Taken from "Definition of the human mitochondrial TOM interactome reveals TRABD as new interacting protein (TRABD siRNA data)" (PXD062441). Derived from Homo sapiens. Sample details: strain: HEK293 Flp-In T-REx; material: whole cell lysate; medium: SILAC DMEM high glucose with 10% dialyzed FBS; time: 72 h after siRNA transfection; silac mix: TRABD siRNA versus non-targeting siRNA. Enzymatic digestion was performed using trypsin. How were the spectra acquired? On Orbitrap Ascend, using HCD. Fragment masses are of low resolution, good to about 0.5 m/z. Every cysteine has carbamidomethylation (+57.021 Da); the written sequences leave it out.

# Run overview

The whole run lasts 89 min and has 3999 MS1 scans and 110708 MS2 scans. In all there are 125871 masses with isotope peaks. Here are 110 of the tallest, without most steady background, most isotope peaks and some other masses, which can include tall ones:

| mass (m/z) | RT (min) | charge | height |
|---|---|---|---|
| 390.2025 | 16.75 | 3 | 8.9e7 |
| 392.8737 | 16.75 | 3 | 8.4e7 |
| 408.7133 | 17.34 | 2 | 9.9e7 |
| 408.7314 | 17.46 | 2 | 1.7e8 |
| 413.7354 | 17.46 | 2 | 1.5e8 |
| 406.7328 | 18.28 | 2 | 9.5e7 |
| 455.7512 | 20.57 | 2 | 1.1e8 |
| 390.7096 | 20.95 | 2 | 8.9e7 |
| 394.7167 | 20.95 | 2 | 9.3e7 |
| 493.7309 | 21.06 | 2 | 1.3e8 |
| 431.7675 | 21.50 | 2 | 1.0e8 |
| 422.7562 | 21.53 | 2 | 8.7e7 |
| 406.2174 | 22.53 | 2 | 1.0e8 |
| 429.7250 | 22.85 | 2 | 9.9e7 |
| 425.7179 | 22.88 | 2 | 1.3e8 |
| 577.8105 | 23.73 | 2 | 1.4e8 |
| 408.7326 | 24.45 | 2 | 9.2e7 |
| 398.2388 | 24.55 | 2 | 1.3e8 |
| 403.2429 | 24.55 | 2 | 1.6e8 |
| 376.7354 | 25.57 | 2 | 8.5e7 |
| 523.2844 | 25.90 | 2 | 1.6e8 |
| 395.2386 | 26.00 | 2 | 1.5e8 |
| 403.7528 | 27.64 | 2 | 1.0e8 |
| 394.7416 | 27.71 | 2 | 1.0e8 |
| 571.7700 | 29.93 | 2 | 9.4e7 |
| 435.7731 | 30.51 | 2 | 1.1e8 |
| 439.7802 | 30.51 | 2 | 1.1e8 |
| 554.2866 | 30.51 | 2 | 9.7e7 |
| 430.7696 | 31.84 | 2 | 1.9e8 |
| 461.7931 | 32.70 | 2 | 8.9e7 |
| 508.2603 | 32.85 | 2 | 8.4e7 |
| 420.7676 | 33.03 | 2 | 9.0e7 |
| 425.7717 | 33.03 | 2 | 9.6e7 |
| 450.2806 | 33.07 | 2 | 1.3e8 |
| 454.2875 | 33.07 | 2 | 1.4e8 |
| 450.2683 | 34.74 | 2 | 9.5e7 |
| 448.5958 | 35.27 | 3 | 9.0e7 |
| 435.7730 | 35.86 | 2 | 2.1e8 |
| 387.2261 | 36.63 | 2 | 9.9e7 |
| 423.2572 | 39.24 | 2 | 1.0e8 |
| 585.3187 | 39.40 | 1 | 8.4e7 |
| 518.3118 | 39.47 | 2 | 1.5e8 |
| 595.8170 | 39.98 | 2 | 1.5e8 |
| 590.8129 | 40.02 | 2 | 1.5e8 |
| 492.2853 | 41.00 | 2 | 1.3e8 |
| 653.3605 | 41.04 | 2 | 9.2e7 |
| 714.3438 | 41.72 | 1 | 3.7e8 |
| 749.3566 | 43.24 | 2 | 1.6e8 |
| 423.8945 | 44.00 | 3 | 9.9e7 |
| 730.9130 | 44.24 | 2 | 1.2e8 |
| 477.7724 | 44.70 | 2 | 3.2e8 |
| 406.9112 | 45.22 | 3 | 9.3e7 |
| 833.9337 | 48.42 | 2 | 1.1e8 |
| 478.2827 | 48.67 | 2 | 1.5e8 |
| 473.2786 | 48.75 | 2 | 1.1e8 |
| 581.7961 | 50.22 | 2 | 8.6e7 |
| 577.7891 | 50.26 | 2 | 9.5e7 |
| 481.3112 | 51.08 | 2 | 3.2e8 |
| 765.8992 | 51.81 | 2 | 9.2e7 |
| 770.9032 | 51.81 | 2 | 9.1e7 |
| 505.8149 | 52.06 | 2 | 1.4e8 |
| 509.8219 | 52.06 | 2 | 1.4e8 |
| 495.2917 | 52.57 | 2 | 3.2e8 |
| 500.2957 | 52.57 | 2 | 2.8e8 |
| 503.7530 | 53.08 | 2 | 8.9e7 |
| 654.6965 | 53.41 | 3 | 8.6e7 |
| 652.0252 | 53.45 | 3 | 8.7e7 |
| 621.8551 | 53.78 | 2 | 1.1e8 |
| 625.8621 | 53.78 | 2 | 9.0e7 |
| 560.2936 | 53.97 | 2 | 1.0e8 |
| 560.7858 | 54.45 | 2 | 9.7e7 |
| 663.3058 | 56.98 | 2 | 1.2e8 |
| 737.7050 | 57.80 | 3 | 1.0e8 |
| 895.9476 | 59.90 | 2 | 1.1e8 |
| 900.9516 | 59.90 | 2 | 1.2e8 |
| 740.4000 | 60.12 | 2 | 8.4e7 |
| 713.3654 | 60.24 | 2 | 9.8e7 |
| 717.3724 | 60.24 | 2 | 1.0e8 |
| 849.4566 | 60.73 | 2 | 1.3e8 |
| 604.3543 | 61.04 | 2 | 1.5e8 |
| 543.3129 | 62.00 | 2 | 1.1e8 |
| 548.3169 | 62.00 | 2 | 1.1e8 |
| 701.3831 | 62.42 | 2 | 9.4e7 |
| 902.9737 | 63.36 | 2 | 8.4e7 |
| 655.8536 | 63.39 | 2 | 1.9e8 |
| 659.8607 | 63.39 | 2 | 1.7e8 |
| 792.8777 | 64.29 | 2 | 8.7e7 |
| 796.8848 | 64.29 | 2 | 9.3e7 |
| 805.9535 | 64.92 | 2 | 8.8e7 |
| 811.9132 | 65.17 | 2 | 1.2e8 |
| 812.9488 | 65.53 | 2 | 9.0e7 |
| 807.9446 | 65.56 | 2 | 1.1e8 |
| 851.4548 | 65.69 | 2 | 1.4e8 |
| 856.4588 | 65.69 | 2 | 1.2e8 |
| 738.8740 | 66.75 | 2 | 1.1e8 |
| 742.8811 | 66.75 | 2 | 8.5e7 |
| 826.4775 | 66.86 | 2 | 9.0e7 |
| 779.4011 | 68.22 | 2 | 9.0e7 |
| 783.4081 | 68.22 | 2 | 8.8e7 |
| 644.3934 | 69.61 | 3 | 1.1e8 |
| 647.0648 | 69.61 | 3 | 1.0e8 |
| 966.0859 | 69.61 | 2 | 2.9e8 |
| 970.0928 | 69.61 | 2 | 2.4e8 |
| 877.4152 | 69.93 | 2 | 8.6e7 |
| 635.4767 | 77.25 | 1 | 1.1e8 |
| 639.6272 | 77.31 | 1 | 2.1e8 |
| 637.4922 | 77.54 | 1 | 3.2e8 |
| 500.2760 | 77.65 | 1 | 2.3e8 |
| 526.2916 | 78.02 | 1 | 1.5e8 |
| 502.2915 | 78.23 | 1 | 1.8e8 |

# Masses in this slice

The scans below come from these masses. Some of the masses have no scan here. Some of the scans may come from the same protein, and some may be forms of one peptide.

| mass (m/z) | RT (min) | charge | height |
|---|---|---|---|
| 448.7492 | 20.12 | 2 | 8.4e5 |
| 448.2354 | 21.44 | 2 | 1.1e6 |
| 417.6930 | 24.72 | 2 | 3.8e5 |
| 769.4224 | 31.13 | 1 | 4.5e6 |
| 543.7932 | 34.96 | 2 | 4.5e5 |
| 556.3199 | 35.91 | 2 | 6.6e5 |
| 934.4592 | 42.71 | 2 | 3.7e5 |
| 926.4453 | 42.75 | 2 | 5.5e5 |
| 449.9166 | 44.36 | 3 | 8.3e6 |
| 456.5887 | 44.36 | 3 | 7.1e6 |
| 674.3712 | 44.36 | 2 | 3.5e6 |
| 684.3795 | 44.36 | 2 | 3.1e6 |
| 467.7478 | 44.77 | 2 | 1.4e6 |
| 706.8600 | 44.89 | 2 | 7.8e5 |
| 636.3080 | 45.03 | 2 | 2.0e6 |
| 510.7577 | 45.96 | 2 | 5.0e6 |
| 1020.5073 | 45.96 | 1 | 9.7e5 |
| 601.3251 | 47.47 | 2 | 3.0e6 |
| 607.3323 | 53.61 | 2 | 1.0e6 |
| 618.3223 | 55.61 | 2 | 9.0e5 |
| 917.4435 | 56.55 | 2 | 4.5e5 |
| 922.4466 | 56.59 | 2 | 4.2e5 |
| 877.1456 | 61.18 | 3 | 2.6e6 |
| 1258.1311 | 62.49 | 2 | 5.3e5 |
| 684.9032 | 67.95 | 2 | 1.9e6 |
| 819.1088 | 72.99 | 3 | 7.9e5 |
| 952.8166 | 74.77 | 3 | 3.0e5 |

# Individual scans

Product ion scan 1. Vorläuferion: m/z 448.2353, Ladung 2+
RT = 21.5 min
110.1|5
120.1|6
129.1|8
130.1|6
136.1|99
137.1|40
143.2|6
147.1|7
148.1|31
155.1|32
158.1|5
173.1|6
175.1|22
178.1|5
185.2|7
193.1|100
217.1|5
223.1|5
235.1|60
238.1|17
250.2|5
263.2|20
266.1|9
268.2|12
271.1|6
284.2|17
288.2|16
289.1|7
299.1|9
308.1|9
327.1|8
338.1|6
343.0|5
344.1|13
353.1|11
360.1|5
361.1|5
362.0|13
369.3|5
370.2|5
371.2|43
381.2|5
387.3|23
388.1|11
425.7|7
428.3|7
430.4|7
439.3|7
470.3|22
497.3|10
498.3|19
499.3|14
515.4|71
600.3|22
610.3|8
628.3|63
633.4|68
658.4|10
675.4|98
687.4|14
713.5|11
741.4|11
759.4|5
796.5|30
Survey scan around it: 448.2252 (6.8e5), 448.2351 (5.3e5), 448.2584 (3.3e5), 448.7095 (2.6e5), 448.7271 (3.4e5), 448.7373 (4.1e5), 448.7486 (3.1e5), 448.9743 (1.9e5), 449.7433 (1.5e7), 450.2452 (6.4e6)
Ranking:
  VYYVSEK[+8.0142]	99%
Matched peaks:
Imm-Y 136.1
y1 155.1
a2 235.1
b2 263.2
y2-H2O 266.1
y2 284.2
y3 371.2
parent-H2O++ 439.3
y4 470.3
a4 497.3
y5 633.4
b6 741.4
y6 796.5

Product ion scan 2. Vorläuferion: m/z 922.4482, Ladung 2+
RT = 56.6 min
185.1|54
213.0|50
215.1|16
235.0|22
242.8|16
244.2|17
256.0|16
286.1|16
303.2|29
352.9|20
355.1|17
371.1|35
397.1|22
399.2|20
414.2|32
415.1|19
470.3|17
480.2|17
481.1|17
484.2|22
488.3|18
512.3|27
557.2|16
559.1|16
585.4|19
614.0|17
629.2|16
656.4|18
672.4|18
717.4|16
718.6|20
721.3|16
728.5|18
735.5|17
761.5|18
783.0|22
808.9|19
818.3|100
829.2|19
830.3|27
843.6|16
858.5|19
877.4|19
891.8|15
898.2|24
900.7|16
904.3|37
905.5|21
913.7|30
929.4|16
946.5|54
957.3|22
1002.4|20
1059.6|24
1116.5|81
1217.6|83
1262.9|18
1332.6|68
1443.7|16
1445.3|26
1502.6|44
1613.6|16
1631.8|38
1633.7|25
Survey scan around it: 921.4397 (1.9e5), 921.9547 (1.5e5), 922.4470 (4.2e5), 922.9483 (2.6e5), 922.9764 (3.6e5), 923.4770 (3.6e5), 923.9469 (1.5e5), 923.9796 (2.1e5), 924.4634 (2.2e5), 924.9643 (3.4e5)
Ranking:
  VIEGLDTGLQGMCVGER[+10.0083]	99%
Matched peaks:
y1 or a2 185.1
b2 213.0
y3 371.1
b4 399.2
y4 470.3
a5 484.2
b5 512.3
b7 728.5
y6 761.5
y7 818.3
parent-H2O++ 913.7
y8-NH3 929.4
y8 946.5
y9 1059.6
y10 1116.5
y11 1217.6
y12 1332.6
y14 1502.6
y15 1631.8

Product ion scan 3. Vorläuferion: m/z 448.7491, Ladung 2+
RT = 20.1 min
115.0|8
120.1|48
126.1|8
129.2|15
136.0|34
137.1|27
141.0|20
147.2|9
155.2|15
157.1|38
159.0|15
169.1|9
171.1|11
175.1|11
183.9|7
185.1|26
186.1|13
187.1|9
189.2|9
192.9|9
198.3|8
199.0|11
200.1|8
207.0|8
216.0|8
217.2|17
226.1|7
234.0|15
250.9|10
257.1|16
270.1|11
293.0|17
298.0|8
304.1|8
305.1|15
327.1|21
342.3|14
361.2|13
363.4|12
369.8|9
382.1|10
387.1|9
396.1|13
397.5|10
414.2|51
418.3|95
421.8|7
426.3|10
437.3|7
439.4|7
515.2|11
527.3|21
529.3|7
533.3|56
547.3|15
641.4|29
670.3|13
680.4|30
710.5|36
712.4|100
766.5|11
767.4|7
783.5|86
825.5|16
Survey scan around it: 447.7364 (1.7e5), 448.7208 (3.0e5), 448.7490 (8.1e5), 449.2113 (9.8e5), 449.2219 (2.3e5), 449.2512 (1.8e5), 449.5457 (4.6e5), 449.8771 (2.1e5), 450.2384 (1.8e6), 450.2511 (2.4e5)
Ranking:
  LAANISGDK[+8.0142]	99%
Matched peaks:
y1 155.2
a2 157.1
b2 185.1
y2 270.1
y3 327.1
y4 414.2
y5 527.3
y6 641.4
y7 712.4
y8 783.5

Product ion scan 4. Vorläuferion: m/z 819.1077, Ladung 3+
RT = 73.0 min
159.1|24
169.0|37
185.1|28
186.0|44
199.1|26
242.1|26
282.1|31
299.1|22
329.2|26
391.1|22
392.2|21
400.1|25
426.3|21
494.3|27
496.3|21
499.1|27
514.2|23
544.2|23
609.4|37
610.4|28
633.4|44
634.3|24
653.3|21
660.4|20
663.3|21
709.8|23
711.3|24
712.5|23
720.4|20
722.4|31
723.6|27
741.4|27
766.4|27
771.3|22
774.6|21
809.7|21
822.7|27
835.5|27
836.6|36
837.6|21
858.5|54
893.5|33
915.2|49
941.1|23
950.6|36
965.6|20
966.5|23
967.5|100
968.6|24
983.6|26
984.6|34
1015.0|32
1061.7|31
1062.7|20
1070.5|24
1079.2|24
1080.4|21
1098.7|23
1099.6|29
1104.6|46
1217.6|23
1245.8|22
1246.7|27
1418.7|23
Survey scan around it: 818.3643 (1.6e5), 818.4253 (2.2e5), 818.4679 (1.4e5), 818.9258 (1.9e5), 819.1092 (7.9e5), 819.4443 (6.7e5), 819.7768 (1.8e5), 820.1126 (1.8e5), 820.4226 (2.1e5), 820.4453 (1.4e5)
Ranking:
  GQIQEAIALINSLHPELLDTNR[+10.0083]	99%
Matched peaks:
b2-NH3 169.0
y1 185.1
b2 186.0
b3-NH3 or y2-NH3 282.1
y2 or b3 299.1
y3 400.1
b6-H2O or y10++ 609.4
y11++ 653.3
y12++ 709.8
b7-H2O 722.4
y6 741.4
y13++ 766.4
y16++ 915.2
y17++ 950.6
y8 967.5
y8 isotope 968.6
y18++ 1015.0
y19++ or b20++ 1079.2
y9 1104.6
y10 1217.6
y12 1418.7

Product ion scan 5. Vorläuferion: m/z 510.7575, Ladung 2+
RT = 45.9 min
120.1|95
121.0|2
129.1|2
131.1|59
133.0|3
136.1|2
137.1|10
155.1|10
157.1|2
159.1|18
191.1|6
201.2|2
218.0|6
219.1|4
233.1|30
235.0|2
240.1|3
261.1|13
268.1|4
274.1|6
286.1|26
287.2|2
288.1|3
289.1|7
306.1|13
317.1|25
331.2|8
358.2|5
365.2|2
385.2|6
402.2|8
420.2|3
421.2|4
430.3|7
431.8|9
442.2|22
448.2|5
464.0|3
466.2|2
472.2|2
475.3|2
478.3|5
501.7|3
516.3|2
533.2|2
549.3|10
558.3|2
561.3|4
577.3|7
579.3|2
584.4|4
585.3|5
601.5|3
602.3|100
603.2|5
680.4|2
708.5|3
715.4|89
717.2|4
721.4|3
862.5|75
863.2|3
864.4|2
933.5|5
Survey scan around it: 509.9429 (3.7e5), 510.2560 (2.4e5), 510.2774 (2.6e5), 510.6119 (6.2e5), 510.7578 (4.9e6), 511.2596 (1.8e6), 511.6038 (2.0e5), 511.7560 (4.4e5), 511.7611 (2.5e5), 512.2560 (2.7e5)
Ranking:
  SAFLCGVMK[+8.0142]	99%
Matched peaks:
Imm-F 120.1
a2 131.1
y1-H2O 137.1
y1 155.1
b2 159.1
y2-H2O 268.1
y2 286.1
b3-H2O 288.1
b3 306.1
y6++ 358.2
y3 385.2
b4-NH3 402.2
y7++ 431.8
y4 442.2
parent-H2O++ 501.7
b5-H2O 561.3
b5 579.3
y5-NH3 585.3
y5 602.3
y5 isotope 603.2
y6 715.4
y7 862.5
y8 933.5

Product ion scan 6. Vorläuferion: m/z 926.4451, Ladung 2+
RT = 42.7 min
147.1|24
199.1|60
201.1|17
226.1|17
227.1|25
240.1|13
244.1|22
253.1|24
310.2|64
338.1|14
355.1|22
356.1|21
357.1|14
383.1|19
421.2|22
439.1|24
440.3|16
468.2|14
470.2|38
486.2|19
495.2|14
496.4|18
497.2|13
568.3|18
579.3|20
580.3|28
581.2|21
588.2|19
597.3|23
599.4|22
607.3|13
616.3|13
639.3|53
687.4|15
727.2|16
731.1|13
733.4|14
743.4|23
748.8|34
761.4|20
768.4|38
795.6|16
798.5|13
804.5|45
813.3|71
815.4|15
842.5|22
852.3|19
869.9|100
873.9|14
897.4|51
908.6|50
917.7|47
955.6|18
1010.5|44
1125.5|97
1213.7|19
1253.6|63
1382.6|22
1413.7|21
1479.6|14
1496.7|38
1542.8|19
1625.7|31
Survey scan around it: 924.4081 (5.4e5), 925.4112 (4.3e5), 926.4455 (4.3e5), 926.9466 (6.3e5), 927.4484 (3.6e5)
Ranking:
  ILENEKDLEEAEEYK	99%
Matched peaks:
y1 147.1
a2 199.1
b2 227.1
y2 310.2
y3-H2O 421.2
y3 439.1
b4 470.2
y4 568.3
b5 599.4
b10++ 607.3
y5 639.3
y12++ 748.8
y6 768.4
y13-H2O++ 804.5
y13++ 813.3
b7 842.5
y14++ 869.9
y7 897.4
parent-H2O++ 917.7
b8 955.6
y8 1010.5
y9 1125.5
b10 1213.7
y10 1253.6
y11 1382.6
b12 1413.7
y12-NH3 1479.6
y12 1496.7
b13 1542.8
y13 1625.7

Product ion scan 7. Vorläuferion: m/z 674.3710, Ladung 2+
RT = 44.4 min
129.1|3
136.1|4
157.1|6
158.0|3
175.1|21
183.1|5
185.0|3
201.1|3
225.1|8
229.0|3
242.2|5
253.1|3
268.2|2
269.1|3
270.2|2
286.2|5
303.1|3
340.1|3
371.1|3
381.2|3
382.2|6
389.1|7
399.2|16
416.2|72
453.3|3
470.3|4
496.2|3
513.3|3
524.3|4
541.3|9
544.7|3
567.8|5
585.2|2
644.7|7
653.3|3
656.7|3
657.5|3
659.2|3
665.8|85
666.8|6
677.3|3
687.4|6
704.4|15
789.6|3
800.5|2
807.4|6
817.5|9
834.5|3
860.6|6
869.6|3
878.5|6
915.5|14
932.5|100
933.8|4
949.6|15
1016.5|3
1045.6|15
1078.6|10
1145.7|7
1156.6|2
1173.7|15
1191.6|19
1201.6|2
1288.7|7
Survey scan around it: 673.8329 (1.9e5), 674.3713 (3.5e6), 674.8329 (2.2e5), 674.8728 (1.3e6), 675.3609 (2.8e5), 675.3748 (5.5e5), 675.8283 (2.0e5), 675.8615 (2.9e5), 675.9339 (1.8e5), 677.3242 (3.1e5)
Ranking:
  RLEAAYLDLQR	99%
Matched peaks:
a1 129.1
Imm-Y 136.1
y1-H2O 157.1
y1 175.1
a2 242.2
b2-NH3 253.1
b2 270.2
y2-NH3 286.2
y2 303.1
b3-H2O 381.2
b3-NH3 382.2
b3 399.2
y3 416.2
b4-NH3 453.3
b4 470.3
b5-NH3 524.3
b5 541.3
parent-H2O++ 665.8
b6-NH3 687.4
b6 704.4
b7-NH3 800.5
y6 807.4
b7 817.5
y7-H2O 860.6
y7 878.5
b8-NH3 915.5
b8 932.5
y8 949.6
b9 1045.6
y9 1078.6
a10 1145.7
b10-NH3 1156.6
b10 1173.7
y10 1191.6

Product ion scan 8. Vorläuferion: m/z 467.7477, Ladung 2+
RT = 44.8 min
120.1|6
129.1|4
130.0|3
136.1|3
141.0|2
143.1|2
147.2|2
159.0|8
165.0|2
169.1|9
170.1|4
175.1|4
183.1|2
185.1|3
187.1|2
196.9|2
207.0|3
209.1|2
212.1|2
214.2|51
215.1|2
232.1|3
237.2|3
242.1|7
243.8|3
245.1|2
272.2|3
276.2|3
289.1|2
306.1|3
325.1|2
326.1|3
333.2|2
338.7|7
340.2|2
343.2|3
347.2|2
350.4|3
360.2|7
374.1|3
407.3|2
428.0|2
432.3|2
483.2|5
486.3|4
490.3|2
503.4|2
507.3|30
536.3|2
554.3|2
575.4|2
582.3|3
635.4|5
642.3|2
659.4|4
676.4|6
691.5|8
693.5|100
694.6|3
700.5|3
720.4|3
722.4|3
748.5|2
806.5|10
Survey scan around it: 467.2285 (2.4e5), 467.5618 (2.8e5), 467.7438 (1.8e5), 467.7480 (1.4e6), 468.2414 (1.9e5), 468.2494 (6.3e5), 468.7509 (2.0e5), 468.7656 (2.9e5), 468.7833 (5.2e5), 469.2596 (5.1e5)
Ranking:
  QITCRTR	99%
Matched peaks:
y1 175.1
a2 214.2
b2 242.1
y2 276.2
b3 343.2
y3 432.3
b4-NH3 486.3
b4 503.4
b5 659.4
y5-NH3 676.4
y5 693.5
y5 isotope 694.6
y6 806.5

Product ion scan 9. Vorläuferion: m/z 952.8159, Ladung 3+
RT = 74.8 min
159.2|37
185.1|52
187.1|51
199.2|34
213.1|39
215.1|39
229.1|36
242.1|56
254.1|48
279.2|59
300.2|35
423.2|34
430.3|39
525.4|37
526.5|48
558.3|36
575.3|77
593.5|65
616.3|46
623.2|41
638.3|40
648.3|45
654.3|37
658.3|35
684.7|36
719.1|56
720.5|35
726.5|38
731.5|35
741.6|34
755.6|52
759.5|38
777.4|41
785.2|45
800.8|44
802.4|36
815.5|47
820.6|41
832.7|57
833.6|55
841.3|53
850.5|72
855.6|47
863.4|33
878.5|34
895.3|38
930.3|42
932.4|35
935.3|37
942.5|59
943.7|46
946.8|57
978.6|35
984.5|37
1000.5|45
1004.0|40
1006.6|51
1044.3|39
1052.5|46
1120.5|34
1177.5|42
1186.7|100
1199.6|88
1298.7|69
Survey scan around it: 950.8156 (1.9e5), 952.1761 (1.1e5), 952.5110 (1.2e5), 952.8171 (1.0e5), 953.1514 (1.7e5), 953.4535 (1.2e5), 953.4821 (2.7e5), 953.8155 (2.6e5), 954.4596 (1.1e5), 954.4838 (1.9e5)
Ranking:
  GFLQEGDLISAEVQAVFSDGAVSLHTR[+10.0083]	90%
Matched peaks:
y1 185.1
b2-H2O 187.1
b3-H2O 300.2
y3 423.2
b5 575.3
y5 623.2
y8 850.5
y16++ 863.4
y18++ 942.5
b19++ 1004.0
y10 1052.5
y11 1199.6
y12 1298.7

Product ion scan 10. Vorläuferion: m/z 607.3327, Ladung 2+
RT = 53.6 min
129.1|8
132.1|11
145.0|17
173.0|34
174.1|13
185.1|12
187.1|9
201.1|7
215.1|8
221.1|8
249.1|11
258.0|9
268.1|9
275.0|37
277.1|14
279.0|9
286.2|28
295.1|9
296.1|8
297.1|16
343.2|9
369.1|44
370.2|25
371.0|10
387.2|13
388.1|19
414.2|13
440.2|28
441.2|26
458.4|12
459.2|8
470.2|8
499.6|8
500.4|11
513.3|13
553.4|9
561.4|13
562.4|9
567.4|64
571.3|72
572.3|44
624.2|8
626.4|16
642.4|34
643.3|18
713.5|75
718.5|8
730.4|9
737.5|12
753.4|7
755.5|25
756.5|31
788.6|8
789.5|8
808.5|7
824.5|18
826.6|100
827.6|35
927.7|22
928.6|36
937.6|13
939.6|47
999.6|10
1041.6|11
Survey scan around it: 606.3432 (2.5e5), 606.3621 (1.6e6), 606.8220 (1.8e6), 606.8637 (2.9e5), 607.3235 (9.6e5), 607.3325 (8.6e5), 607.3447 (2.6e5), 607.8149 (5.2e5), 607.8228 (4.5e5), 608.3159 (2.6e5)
Ranking:
  NCIISLVTQR[+10.0083]	99%
Matched peaks:
y1 185.1
b2-NH3 258.0
b2 275.0
y2-H2O 295.1
b3 388.1
y3 414.2
y8++ 470.2
y4 513.3
b5-NH3 571.3
y5 626.4
y6 713.5
y7-H2O 808.5
y7 826.6
y7 isotope 827.6
y8 939.6

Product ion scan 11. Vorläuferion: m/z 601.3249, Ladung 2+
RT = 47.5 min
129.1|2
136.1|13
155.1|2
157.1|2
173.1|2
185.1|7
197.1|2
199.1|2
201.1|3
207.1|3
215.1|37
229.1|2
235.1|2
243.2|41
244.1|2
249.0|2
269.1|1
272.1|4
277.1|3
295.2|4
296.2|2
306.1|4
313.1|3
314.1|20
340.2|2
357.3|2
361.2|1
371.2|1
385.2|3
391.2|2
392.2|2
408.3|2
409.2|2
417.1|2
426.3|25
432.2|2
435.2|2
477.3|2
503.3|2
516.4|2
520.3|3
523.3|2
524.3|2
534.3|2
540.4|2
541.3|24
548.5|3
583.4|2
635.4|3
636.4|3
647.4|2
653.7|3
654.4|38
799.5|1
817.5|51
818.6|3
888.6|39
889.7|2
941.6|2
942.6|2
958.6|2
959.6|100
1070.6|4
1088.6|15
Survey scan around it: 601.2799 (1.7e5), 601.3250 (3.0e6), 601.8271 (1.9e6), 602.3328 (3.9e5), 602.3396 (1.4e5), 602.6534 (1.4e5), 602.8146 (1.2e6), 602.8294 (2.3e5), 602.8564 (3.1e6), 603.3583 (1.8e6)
Ranking:
  LEAAYLDLQR[+10.0083]	99%
Matched peaks:
Imm-Y 136.1
y1 185.1
a2 215.1
b2 243.2
y2-H2O 295.2
y2 313.1
b3 314.1
a4 357.3
b4 385.2
y3 426.3
a5 520.3
y4-H2O 523.3
y4 541.3
y5-H2O 636.4
y5 654.4
y6 817.5
y6 isotope 818.6
y7 888.6
y7 isotope 889.7
y8 959.6
y9-H2O 1070.6
y9 1088.6

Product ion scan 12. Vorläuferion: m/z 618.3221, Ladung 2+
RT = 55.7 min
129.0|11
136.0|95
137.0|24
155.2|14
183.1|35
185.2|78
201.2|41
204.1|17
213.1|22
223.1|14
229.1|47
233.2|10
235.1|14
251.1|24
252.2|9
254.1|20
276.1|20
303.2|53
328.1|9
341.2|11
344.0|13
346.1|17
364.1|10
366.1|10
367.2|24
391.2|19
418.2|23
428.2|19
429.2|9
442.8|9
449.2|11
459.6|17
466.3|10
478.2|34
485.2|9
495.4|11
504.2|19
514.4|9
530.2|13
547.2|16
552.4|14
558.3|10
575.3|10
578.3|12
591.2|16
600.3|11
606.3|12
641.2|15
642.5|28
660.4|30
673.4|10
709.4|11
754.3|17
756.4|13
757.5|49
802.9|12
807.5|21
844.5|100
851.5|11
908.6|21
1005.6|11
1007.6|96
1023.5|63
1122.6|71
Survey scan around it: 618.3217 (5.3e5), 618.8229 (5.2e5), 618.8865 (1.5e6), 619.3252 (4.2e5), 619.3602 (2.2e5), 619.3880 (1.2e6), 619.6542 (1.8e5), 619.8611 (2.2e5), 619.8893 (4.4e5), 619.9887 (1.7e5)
Ranking:
  LDYSDFQIVK[+8.0142]	99%
Matched peaks:
Imm-Y 136.0
y1 155.2
a2 201.2
b2 229.1
y2 254.1
y3 367.2
y4 495.4
y5 642.5
y6 757.5
y7 844.5
y8 1007.6
y9 1122.6

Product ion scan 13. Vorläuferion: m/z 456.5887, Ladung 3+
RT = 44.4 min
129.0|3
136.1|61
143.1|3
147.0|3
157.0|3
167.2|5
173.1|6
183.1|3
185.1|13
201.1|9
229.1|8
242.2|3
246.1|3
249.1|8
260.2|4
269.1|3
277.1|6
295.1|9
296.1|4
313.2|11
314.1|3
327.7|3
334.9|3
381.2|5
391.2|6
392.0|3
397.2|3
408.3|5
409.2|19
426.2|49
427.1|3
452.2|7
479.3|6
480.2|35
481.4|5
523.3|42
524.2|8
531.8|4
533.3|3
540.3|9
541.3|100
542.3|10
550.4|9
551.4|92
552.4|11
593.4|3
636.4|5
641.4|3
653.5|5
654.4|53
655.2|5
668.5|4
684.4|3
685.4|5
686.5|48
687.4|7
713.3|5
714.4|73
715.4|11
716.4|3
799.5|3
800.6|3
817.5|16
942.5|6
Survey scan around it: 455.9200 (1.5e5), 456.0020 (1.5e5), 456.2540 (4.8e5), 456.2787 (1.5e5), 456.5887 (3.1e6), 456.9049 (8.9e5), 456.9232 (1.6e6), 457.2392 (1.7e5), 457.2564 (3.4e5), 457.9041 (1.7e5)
Relative to scan 11, the neutral mass is about 166.11 Da heavier. Shared peaks include that scan's y1, y2, y3, y4, y5 and y6. Moved by the same mass: that scan's b4 to 551.4 (b5 here).
Ranking:
  R[+10.0083]LEAAYLDLQR[+10.0083]	99%
Matched peaks:
Imm-Y 136.1
y1-H2O 167.2
y1 185.1
y2-H2O 295.1
y2 313.2
y5++ 327.7
a3 381.2
b3-H2O 391.2
y3-H2O 408.3
b3 or y6++ 409.2
y3 426.2
y3 isotope 427.1
b4 or y8++ 480.2
y4-H2O or a5 523.3
b5-H2O 533.3
y4 541.3
y4 isotope 542.3
b5 551.4
b5 isotope 552.4
y5-H2O 636.4
y5 654.4
y5 isotope 655.2
b6 714.4
b6 isotope 715.4
y6 817.5
b8 942.5

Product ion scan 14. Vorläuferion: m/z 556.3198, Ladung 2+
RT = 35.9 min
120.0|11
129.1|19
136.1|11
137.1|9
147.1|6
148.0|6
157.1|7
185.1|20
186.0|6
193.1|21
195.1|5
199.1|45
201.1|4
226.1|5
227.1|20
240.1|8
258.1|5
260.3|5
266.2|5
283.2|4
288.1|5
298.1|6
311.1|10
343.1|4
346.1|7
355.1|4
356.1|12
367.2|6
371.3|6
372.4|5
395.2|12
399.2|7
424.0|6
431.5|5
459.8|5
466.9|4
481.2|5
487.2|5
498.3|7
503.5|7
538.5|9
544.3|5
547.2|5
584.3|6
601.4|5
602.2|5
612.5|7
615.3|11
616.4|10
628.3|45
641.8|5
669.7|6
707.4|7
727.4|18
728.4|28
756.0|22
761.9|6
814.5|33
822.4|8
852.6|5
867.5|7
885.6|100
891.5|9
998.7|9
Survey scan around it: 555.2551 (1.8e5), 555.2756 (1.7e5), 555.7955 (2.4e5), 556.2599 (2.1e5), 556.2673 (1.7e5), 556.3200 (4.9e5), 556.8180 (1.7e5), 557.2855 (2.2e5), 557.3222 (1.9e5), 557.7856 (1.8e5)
Ranking:
  LIASVAGSVER[+10.0083]	99%
Matched peaks:
y1 185.1
a2 199.1
b2 227.1
b3 298.1
b4-H2O 367.2
y3-H2O 395.2
b7 612.5
y6 628.3
y7 727.4
y8 814.5
y9-H2O 867.5
y9 885.6
y10 998.7

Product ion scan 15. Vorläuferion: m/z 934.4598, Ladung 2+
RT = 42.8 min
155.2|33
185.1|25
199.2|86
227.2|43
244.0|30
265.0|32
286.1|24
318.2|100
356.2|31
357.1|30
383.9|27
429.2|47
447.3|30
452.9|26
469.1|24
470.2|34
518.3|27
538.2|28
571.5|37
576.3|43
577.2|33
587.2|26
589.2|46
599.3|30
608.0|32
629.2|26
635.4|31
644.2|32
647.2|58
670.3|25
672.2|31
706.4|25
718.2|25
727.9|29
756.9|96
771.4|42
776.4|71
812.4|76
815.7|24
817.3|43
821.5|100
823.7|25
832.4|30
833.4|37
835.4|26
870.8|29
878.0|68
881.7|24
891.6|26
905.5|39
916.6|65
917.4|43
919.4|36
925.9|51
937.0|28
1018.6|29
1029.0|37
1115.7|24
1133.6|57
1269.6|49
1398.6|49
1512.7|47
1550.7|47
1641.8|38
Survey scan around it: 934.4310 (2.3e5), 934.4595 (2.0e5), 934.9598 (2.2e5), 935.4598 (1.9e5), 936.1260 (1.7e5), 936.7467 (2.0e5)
Against scan 6, this peptide measures about 16.03 Da heavier. Shared peaks include that scan's b2, b4 and b5. Shifted by that mass, divided by the ion's charge: scan 6's y10 to 1269.6, y11 to 1398.6, y12 to 1512.7, y12++ to 756.9, y13 to 1641.8.
Ranking:
  ILENEK[+8.0142]DLEEAEEYK[+8.0142]	99%
Matched peaks:
y1 155.2
a2 199.2
b2 227.2
y2 318.2
b3 356.2
y3 447.3
b4 470.2
y4 576.3
b5 599.3
y5-H2O 629.2
y10++ 635.4
y5 647.2
y12++ 756.9
y6 776.4
y13++ 821.5
b7-H2O 832.4
b7-NH3 833.4
y14++ 878.0
y7 905.5
y8 1018.6
y9 1133.6
y10 1269.6
y11 1398.6
y12 1512.7
b13 1550.7
y13 1641.8

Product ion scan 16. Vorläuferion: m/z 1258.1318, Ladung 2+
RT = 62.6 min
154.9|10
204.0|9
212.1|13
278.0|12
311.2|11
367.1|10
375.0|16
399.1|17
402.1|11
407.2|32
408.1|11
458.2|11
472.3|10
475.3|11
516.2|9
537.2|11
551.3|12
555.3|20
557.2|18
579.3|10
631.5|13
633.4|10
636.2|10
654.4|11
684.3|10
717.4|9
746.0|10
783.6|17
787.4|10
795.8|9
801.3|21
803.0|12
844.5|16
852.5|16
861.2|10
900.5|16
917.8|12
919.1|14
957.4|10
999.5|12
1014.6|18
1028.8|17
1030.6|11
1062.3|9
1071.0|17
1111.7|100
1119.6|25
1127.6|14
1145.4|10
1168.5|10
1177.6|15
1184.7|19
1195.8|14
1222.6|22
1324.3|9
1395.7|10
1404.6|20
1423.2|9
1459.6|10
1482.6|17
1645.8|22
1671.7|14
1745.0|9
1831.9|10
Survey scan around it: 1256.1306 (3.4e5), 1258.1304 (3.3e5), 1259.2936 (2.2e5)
Ranking:
  YGGPPPDSVYSGVQPGIGTEVFVGK[+8.0142]	99%
Matched peaks:
y1 154.9
y2 212.1
b3 278.0
y3 311.2
b4 375.0
y4 458.2
b5 472.3
b6-H2O 551.3
y5 557.2
b7 684.3
y7 787.4
y8 844.5
b9-H2O 852.5
y9 957.4
y10 1014.6
y21++ 1071.0
y11 1111.7
y22++ 1119.6
b12 1177.6
y12-NH3 1222.6
y14 1395.7
b14 1404.6
y15 1482.6
y16 1645.8
b17 1671.7
y17 1745.0
y18 1831.9

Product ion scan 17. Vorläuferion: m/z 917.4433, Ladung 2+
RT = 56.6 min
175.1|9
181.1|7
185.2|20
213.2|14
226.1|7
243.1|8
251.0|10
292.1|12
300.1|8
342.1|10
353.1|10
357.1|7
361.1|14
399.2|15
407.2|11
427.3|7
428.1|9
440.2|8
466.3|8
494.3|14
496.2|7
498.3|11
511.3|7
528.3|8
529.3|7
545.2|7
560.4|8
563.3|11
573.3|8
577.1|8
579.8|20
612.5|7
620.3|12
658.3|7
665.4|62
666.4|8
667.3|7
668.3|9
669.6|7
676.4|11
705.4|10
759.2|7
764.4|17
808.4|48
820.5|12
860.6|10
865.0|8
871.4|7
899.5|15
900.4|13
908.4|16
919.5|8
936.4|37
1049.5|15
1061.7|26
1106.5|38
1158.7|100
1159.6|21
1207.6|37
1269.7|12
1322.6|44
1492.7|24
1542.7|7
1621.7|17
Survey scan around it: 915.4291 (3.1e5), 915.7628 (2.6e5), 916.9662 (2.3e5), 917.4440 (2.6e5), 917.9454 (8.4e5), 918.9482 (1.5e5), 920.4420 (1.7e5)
Against scan 2, this peptide measures about 10.01 Da lighter. Shared peaks include scan 2's b2 and b4. Moved by the same mass: that scan's y3 to 361.1, y7 to 808.4, y8 to 936.4, y9 to 1049.5, y10 to 1106.5.
Ranking:
  VIEGLDTGLQGMCVGER	99%
Matched peaks:
y1 175.1
a2 185.2
b2 213.2
b3 342.1
y3 361.1
b4 399.2
b5-H2O 494.3
y5 620.3
y7 808.4
parent-H2O++ 908.4
y8 936.4
y9 1049.5
y10 1106.5
y11 1207.6
y12 1322.6
y14 1492.7
y15 1621.7

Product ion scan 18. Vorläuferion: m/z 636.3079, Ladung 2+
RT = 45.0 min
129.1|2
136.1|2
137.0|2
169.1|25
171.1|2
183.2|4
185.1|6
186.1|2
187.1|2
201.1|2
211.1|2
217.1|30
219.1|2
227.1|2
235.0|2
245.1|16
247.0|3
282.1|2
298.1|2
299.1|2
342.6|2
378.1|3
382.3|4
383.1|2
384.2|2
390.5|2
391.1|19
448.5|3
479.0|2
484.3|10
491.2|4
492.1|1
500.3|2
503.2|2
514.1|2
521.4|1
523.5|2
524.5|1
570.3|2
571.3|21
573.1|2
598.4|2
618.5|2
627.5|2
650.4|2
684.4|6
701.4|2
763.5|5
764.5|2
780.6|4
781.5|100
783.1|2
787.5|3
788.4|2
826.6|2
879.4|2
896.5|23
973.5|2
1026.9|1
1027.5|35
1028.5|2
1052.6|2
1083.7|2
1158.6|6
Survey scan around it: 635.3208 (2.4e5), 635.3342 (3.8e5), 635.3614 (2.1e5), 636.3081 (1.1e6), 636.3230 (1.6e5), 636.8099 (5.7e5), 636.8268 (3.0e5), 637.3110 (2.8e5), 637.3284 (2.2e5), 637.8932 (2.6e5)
Ranking:
  LMMDPLSGQNR[+10.0083]	99%
Matched peaks:
y1 185.1
a2 217.1
b2 245.1
y7-H2O++ 382.3
y7++ 391.1
y4 484.3
b4 491.2
b4 isotope 492.1
b5-H2O 570.3
y5 571.3
y6 684.4
b6 701.4
y7-H2O 763.5
y7 781.5
y8 896.5
y9 1027.5
y9 isotope 1028.5
y10 1158.6

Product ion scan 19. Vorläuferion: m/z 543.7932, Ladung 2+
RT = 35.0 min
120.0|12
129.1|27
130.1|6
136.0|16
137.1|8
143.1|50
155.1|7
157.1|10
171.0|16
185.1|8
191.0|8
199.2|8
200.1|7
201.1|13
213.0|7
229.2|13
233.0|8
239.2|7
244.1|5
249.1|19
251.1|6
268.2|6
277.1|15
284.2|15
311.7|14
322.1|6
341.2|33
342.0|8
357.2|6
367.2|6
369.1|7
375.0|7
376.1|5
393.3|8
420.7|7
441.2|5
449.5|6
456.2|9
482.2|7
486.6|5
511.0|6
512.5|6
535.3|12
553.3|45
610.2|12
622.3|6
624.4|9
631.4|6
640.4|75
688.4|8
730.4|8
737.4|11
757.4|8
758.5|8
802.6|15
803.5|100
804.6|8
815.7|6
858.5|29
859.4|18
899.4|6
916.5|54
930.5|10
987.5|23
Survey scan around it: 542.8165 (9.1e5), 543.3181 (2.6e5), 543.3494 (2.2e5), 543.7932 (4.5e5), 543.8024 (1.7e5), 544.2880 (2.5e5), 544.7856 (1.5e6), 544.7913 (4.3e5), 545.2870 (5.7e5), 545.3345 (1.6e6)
Ranking:
  VAIYSPDGVR[+10.0083]	99%
Matched peaks:
Imm-Y 136.0
a2 143.1
b2 171.0
y1 185.1
y2 or b3 284.2
y6-H2O++ 311.7
y3 341.2
y7-H2O++ 393.3
y4 456.2
y5 553.3
y6-H2O 622.3
b6 631.4
y6 640.4
y7 803.5
y7 isotope 804.6
y8-NH3 899.4
y8 916.5
y9 987.5

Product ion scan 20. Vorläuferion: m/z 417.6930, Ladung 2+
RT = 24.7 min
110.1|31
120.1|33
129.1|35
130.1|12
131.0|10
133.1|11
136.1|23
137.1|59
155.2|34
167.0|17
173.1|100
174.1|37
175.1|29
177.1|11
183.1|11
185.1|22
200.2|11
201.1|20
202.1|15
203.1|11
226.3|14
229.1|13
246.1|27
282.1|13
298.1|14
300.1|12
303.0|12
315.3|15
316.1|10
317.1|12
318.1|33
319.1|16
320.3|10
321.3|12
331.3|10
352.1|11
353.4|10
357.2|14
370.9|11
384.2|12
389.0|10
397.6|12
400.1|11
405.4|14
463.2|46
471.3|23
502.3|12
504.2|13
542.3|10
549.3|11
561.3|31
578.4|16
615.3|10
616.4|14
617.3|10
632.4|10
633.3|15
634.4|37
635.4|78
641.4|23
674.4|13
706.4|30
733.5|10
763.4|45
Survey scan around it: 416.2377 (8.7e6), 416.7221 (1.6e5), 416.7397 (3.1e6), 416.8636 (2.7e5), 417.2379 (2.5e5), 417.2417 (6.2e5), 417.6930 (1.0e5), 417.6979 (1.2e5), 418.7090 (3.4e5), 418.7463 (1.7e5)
Ranking:
  AGAGDFMR[+10.0083]	99%
Matched peaks:
Imm-F 120.1
b2 129.1
y1 185.1
b3 200.2
y2-H2O 298.1
y5++ 318.1
y3 463.2
y4 578.4
b7-H2O 632.4
y5 635.4
y6 706.4
y7 763.4

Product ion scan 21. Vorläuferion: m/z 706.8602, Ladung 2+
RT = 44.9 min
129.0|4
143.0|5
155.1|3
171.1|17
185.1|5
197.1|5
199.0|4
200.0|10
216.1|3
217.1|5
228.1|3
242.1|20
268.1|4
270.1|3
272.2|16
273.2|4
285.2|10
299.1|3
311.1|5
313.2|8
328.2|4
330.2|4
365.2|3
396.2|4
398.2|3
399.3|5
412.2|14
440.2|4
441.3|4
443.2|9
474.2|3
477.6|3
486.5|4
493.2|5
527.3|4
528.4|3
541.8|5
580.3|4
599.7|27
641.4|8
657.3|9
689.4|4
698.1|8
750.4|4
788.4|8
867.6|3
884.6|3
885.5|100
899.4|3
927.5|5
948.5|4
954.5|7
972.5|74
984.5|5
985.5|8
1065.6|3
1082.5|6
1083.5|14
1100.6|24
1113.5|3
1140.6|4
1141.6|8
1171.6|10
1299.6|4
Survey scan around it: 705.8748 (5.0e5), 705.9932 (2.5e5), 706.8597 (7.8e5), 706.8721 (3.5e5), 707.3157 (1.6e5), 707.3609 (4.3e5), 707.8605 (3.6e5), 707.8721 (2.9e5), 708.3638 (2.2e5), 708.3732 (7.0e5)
Ranking:
  LGAAQSPFNDLNR[+10.0083]	99%
Matched peaks:
a2 143.0
b2 171.1
y1 185.1
b3 242.1
a4 285.2
y2 299.1
b4 313.2
y3 412.2
b5 441.3
y7++ 443.2
y4 527.3
y5 641.4
parent-H2O++ 698.1
y6 788.4
y7 885.5
y8-H2O 954.5
y8 972.5
b10-NH3 984.5
y9-H2O 1082.5
y9-NH3 1083.5
y9 1100.6
y10 1171.6
y12 1299.6

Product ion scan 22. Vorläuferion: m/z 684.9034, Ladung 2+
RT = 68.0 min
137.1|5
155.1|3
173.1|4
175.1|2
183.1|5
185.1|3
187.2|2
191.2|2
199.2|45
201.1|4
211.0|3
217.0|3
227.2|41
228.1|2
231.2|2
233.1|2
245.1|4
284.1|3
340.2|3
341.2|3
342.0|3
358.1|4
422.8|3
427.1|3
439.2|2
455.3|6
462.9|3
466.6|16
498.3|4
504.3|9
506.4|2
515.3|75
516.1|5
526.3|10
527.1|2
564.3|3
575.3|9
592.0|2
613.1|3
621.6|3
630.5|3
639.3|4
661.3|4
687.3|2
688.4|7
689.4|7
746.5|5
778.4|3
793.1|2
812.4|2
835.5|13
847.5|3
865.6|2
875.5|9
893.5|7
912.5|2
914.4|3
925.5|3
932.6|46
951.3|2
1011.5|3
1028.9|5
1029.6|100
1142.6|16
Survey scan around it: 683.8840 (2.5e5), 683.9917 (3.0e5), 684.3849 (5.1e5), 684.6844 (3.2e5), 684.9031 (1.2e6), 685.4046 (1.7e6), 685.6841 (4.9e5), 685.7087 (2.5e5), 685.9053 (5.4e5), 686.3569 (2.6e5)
Ranking:
  IIIPPFLAYGEK[+8.0142]	99%
Matched peaks:
y1-H2O 137.1
y1 155.1
a2 199.2
b2 227.2
y2 284.1
b3 340.2
y3 341.2
y8++ 466.6
y4 504.3
a5 506.4
y9++ 515.3
y5 575.3
y6 688.4
y7 835.5
b8 865.6
y8-H2O 914.4
y8 932.6
y9-H2O 1011.5
y9 1029.6
y10 1142.6

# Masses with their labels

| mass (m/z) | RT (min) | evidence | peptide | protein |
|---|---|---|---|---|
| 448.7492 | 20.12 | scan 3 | LAANISGDK[+8.0142] | NIP7 |
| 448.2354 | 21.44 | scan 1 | VYYVSEK[+8.0142] | NIP7 |
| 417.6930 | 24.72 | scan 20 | AGAGDFMR[+10.0083] | FKBP10 |
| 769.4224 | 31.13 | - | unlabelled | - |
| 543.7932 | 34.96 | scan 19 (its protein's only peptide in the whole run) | VAIYSPDGVR[+10.0083] | MCU (rests on one peptide) |
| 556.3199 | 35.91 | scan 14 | LIASVAGSVER[+10.0083] | EXOSC2 |
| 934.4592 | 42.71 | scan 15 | ILENEK[+8.0142]DLEEAEEYK[+8.0142] | TBCA |
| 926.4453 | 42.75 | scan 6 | ILENEKDLEEAEEYK | TBCA |
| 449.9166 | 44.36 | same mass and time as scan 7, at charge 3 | RLEAAYLDLQR | TBCA |
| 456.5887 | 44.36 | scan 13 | R[+10.0083]LEAAYLDLQR[+10.0083] | TBCA |
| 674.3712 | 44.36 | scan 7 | RLEAAYLDLQR | TBCA |
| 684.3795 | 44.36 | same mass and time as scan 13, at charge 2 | R[+10.0083]LEAAYLDLQR[+10.0083] | TBCA |
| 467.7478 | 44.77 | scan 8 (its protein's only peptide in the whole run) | QITCRTR | USP30 (rests on one peptide) |
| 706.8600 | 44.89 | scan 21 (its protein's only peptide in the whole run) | LGAAQSPFNDLNR[+10.0083] | FAM241B (rests on one peptide) |
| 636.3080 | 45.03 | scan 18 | LMMDPLSGQNR[+10.0083] | HNRNPR |
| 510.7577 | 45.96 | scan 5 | SAFLCGVMK[+8.0142] | HNRNPR (or a close relative) |
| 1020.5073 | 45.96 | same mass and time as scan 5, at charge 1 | SAFLCGVMK[+8.0142] | HNRNPR (or a close relative) |
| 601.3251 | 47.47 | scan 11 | LEAAYLDLQR[+10.0083] | TBCA |
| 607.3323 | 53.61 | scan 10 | NCIISLVTQR[+10.0083] | EXOSC2 |
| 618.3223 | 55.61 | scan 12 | LDYSDFQIVK[+8.0142] | ACYP1 |
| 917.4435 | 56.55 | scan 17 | VIEGLDTGLQGMCVGER | FKBP10 |
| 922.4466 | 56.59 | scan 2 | VIEGLDTGLQGMCVGER[+10.0083] | FKBP10 |
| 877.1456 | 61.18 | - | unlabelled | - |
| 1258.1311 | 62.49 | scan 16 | YGGPPPDSVYSGVQPGIGTEVFVGK[+8.0142] | HNRNPR |
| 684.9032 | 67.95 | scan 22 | IIIPPFLAYGEK[+8.0142] | FKBP10 |
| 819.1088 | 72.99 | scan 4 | GQIQEAIALINSLHPELLDTNR[+10.0083] | GID8 |
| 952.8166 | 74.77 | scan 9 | GFLQEGDLISAEVQAVFSDGAVSLHTR[+10.0083] | EXOSC2 |

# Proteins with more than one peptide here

- Scans 1 and 3: 2 peptides of 60S ribosome subunit biogenesis protein NIP7 homolog (NIP7, Q9Y221). These scans cover residues 44-50 and 54-62 of its 180 residues.
- Scans 2, 17, 20 and 22: 3 peptides of Peptidyl-prolyl cis-trans isomerase FKBP10 (FKBP10, Q96AY3). These scans cover residues 229-240, 283-290 and 435-451 of its 582 residues.
- Scans 5, 16 and 18: 3 peptides of Heterogeneous nuclear ribonucleoprotein R (HNRNPR, O43390). These scans cover residues 95-103, 147-171 and 196-206 of its 633 residues. 1 of the peptides could also come from a close relative.
- Scans 6, 7, 11, 13 and 15: 3 peptides of Tubulin-specific chaperone A (TBCA, O75347). These scans cover residues 70-95 of its 108 residues.
- Scans 9, 10 and 14: 3 peptides of Exosome complex component RRP4 (EXOSC2, Q13868). These scans cover residues 52-62, 133-159 and 239-248 of its 293 residues.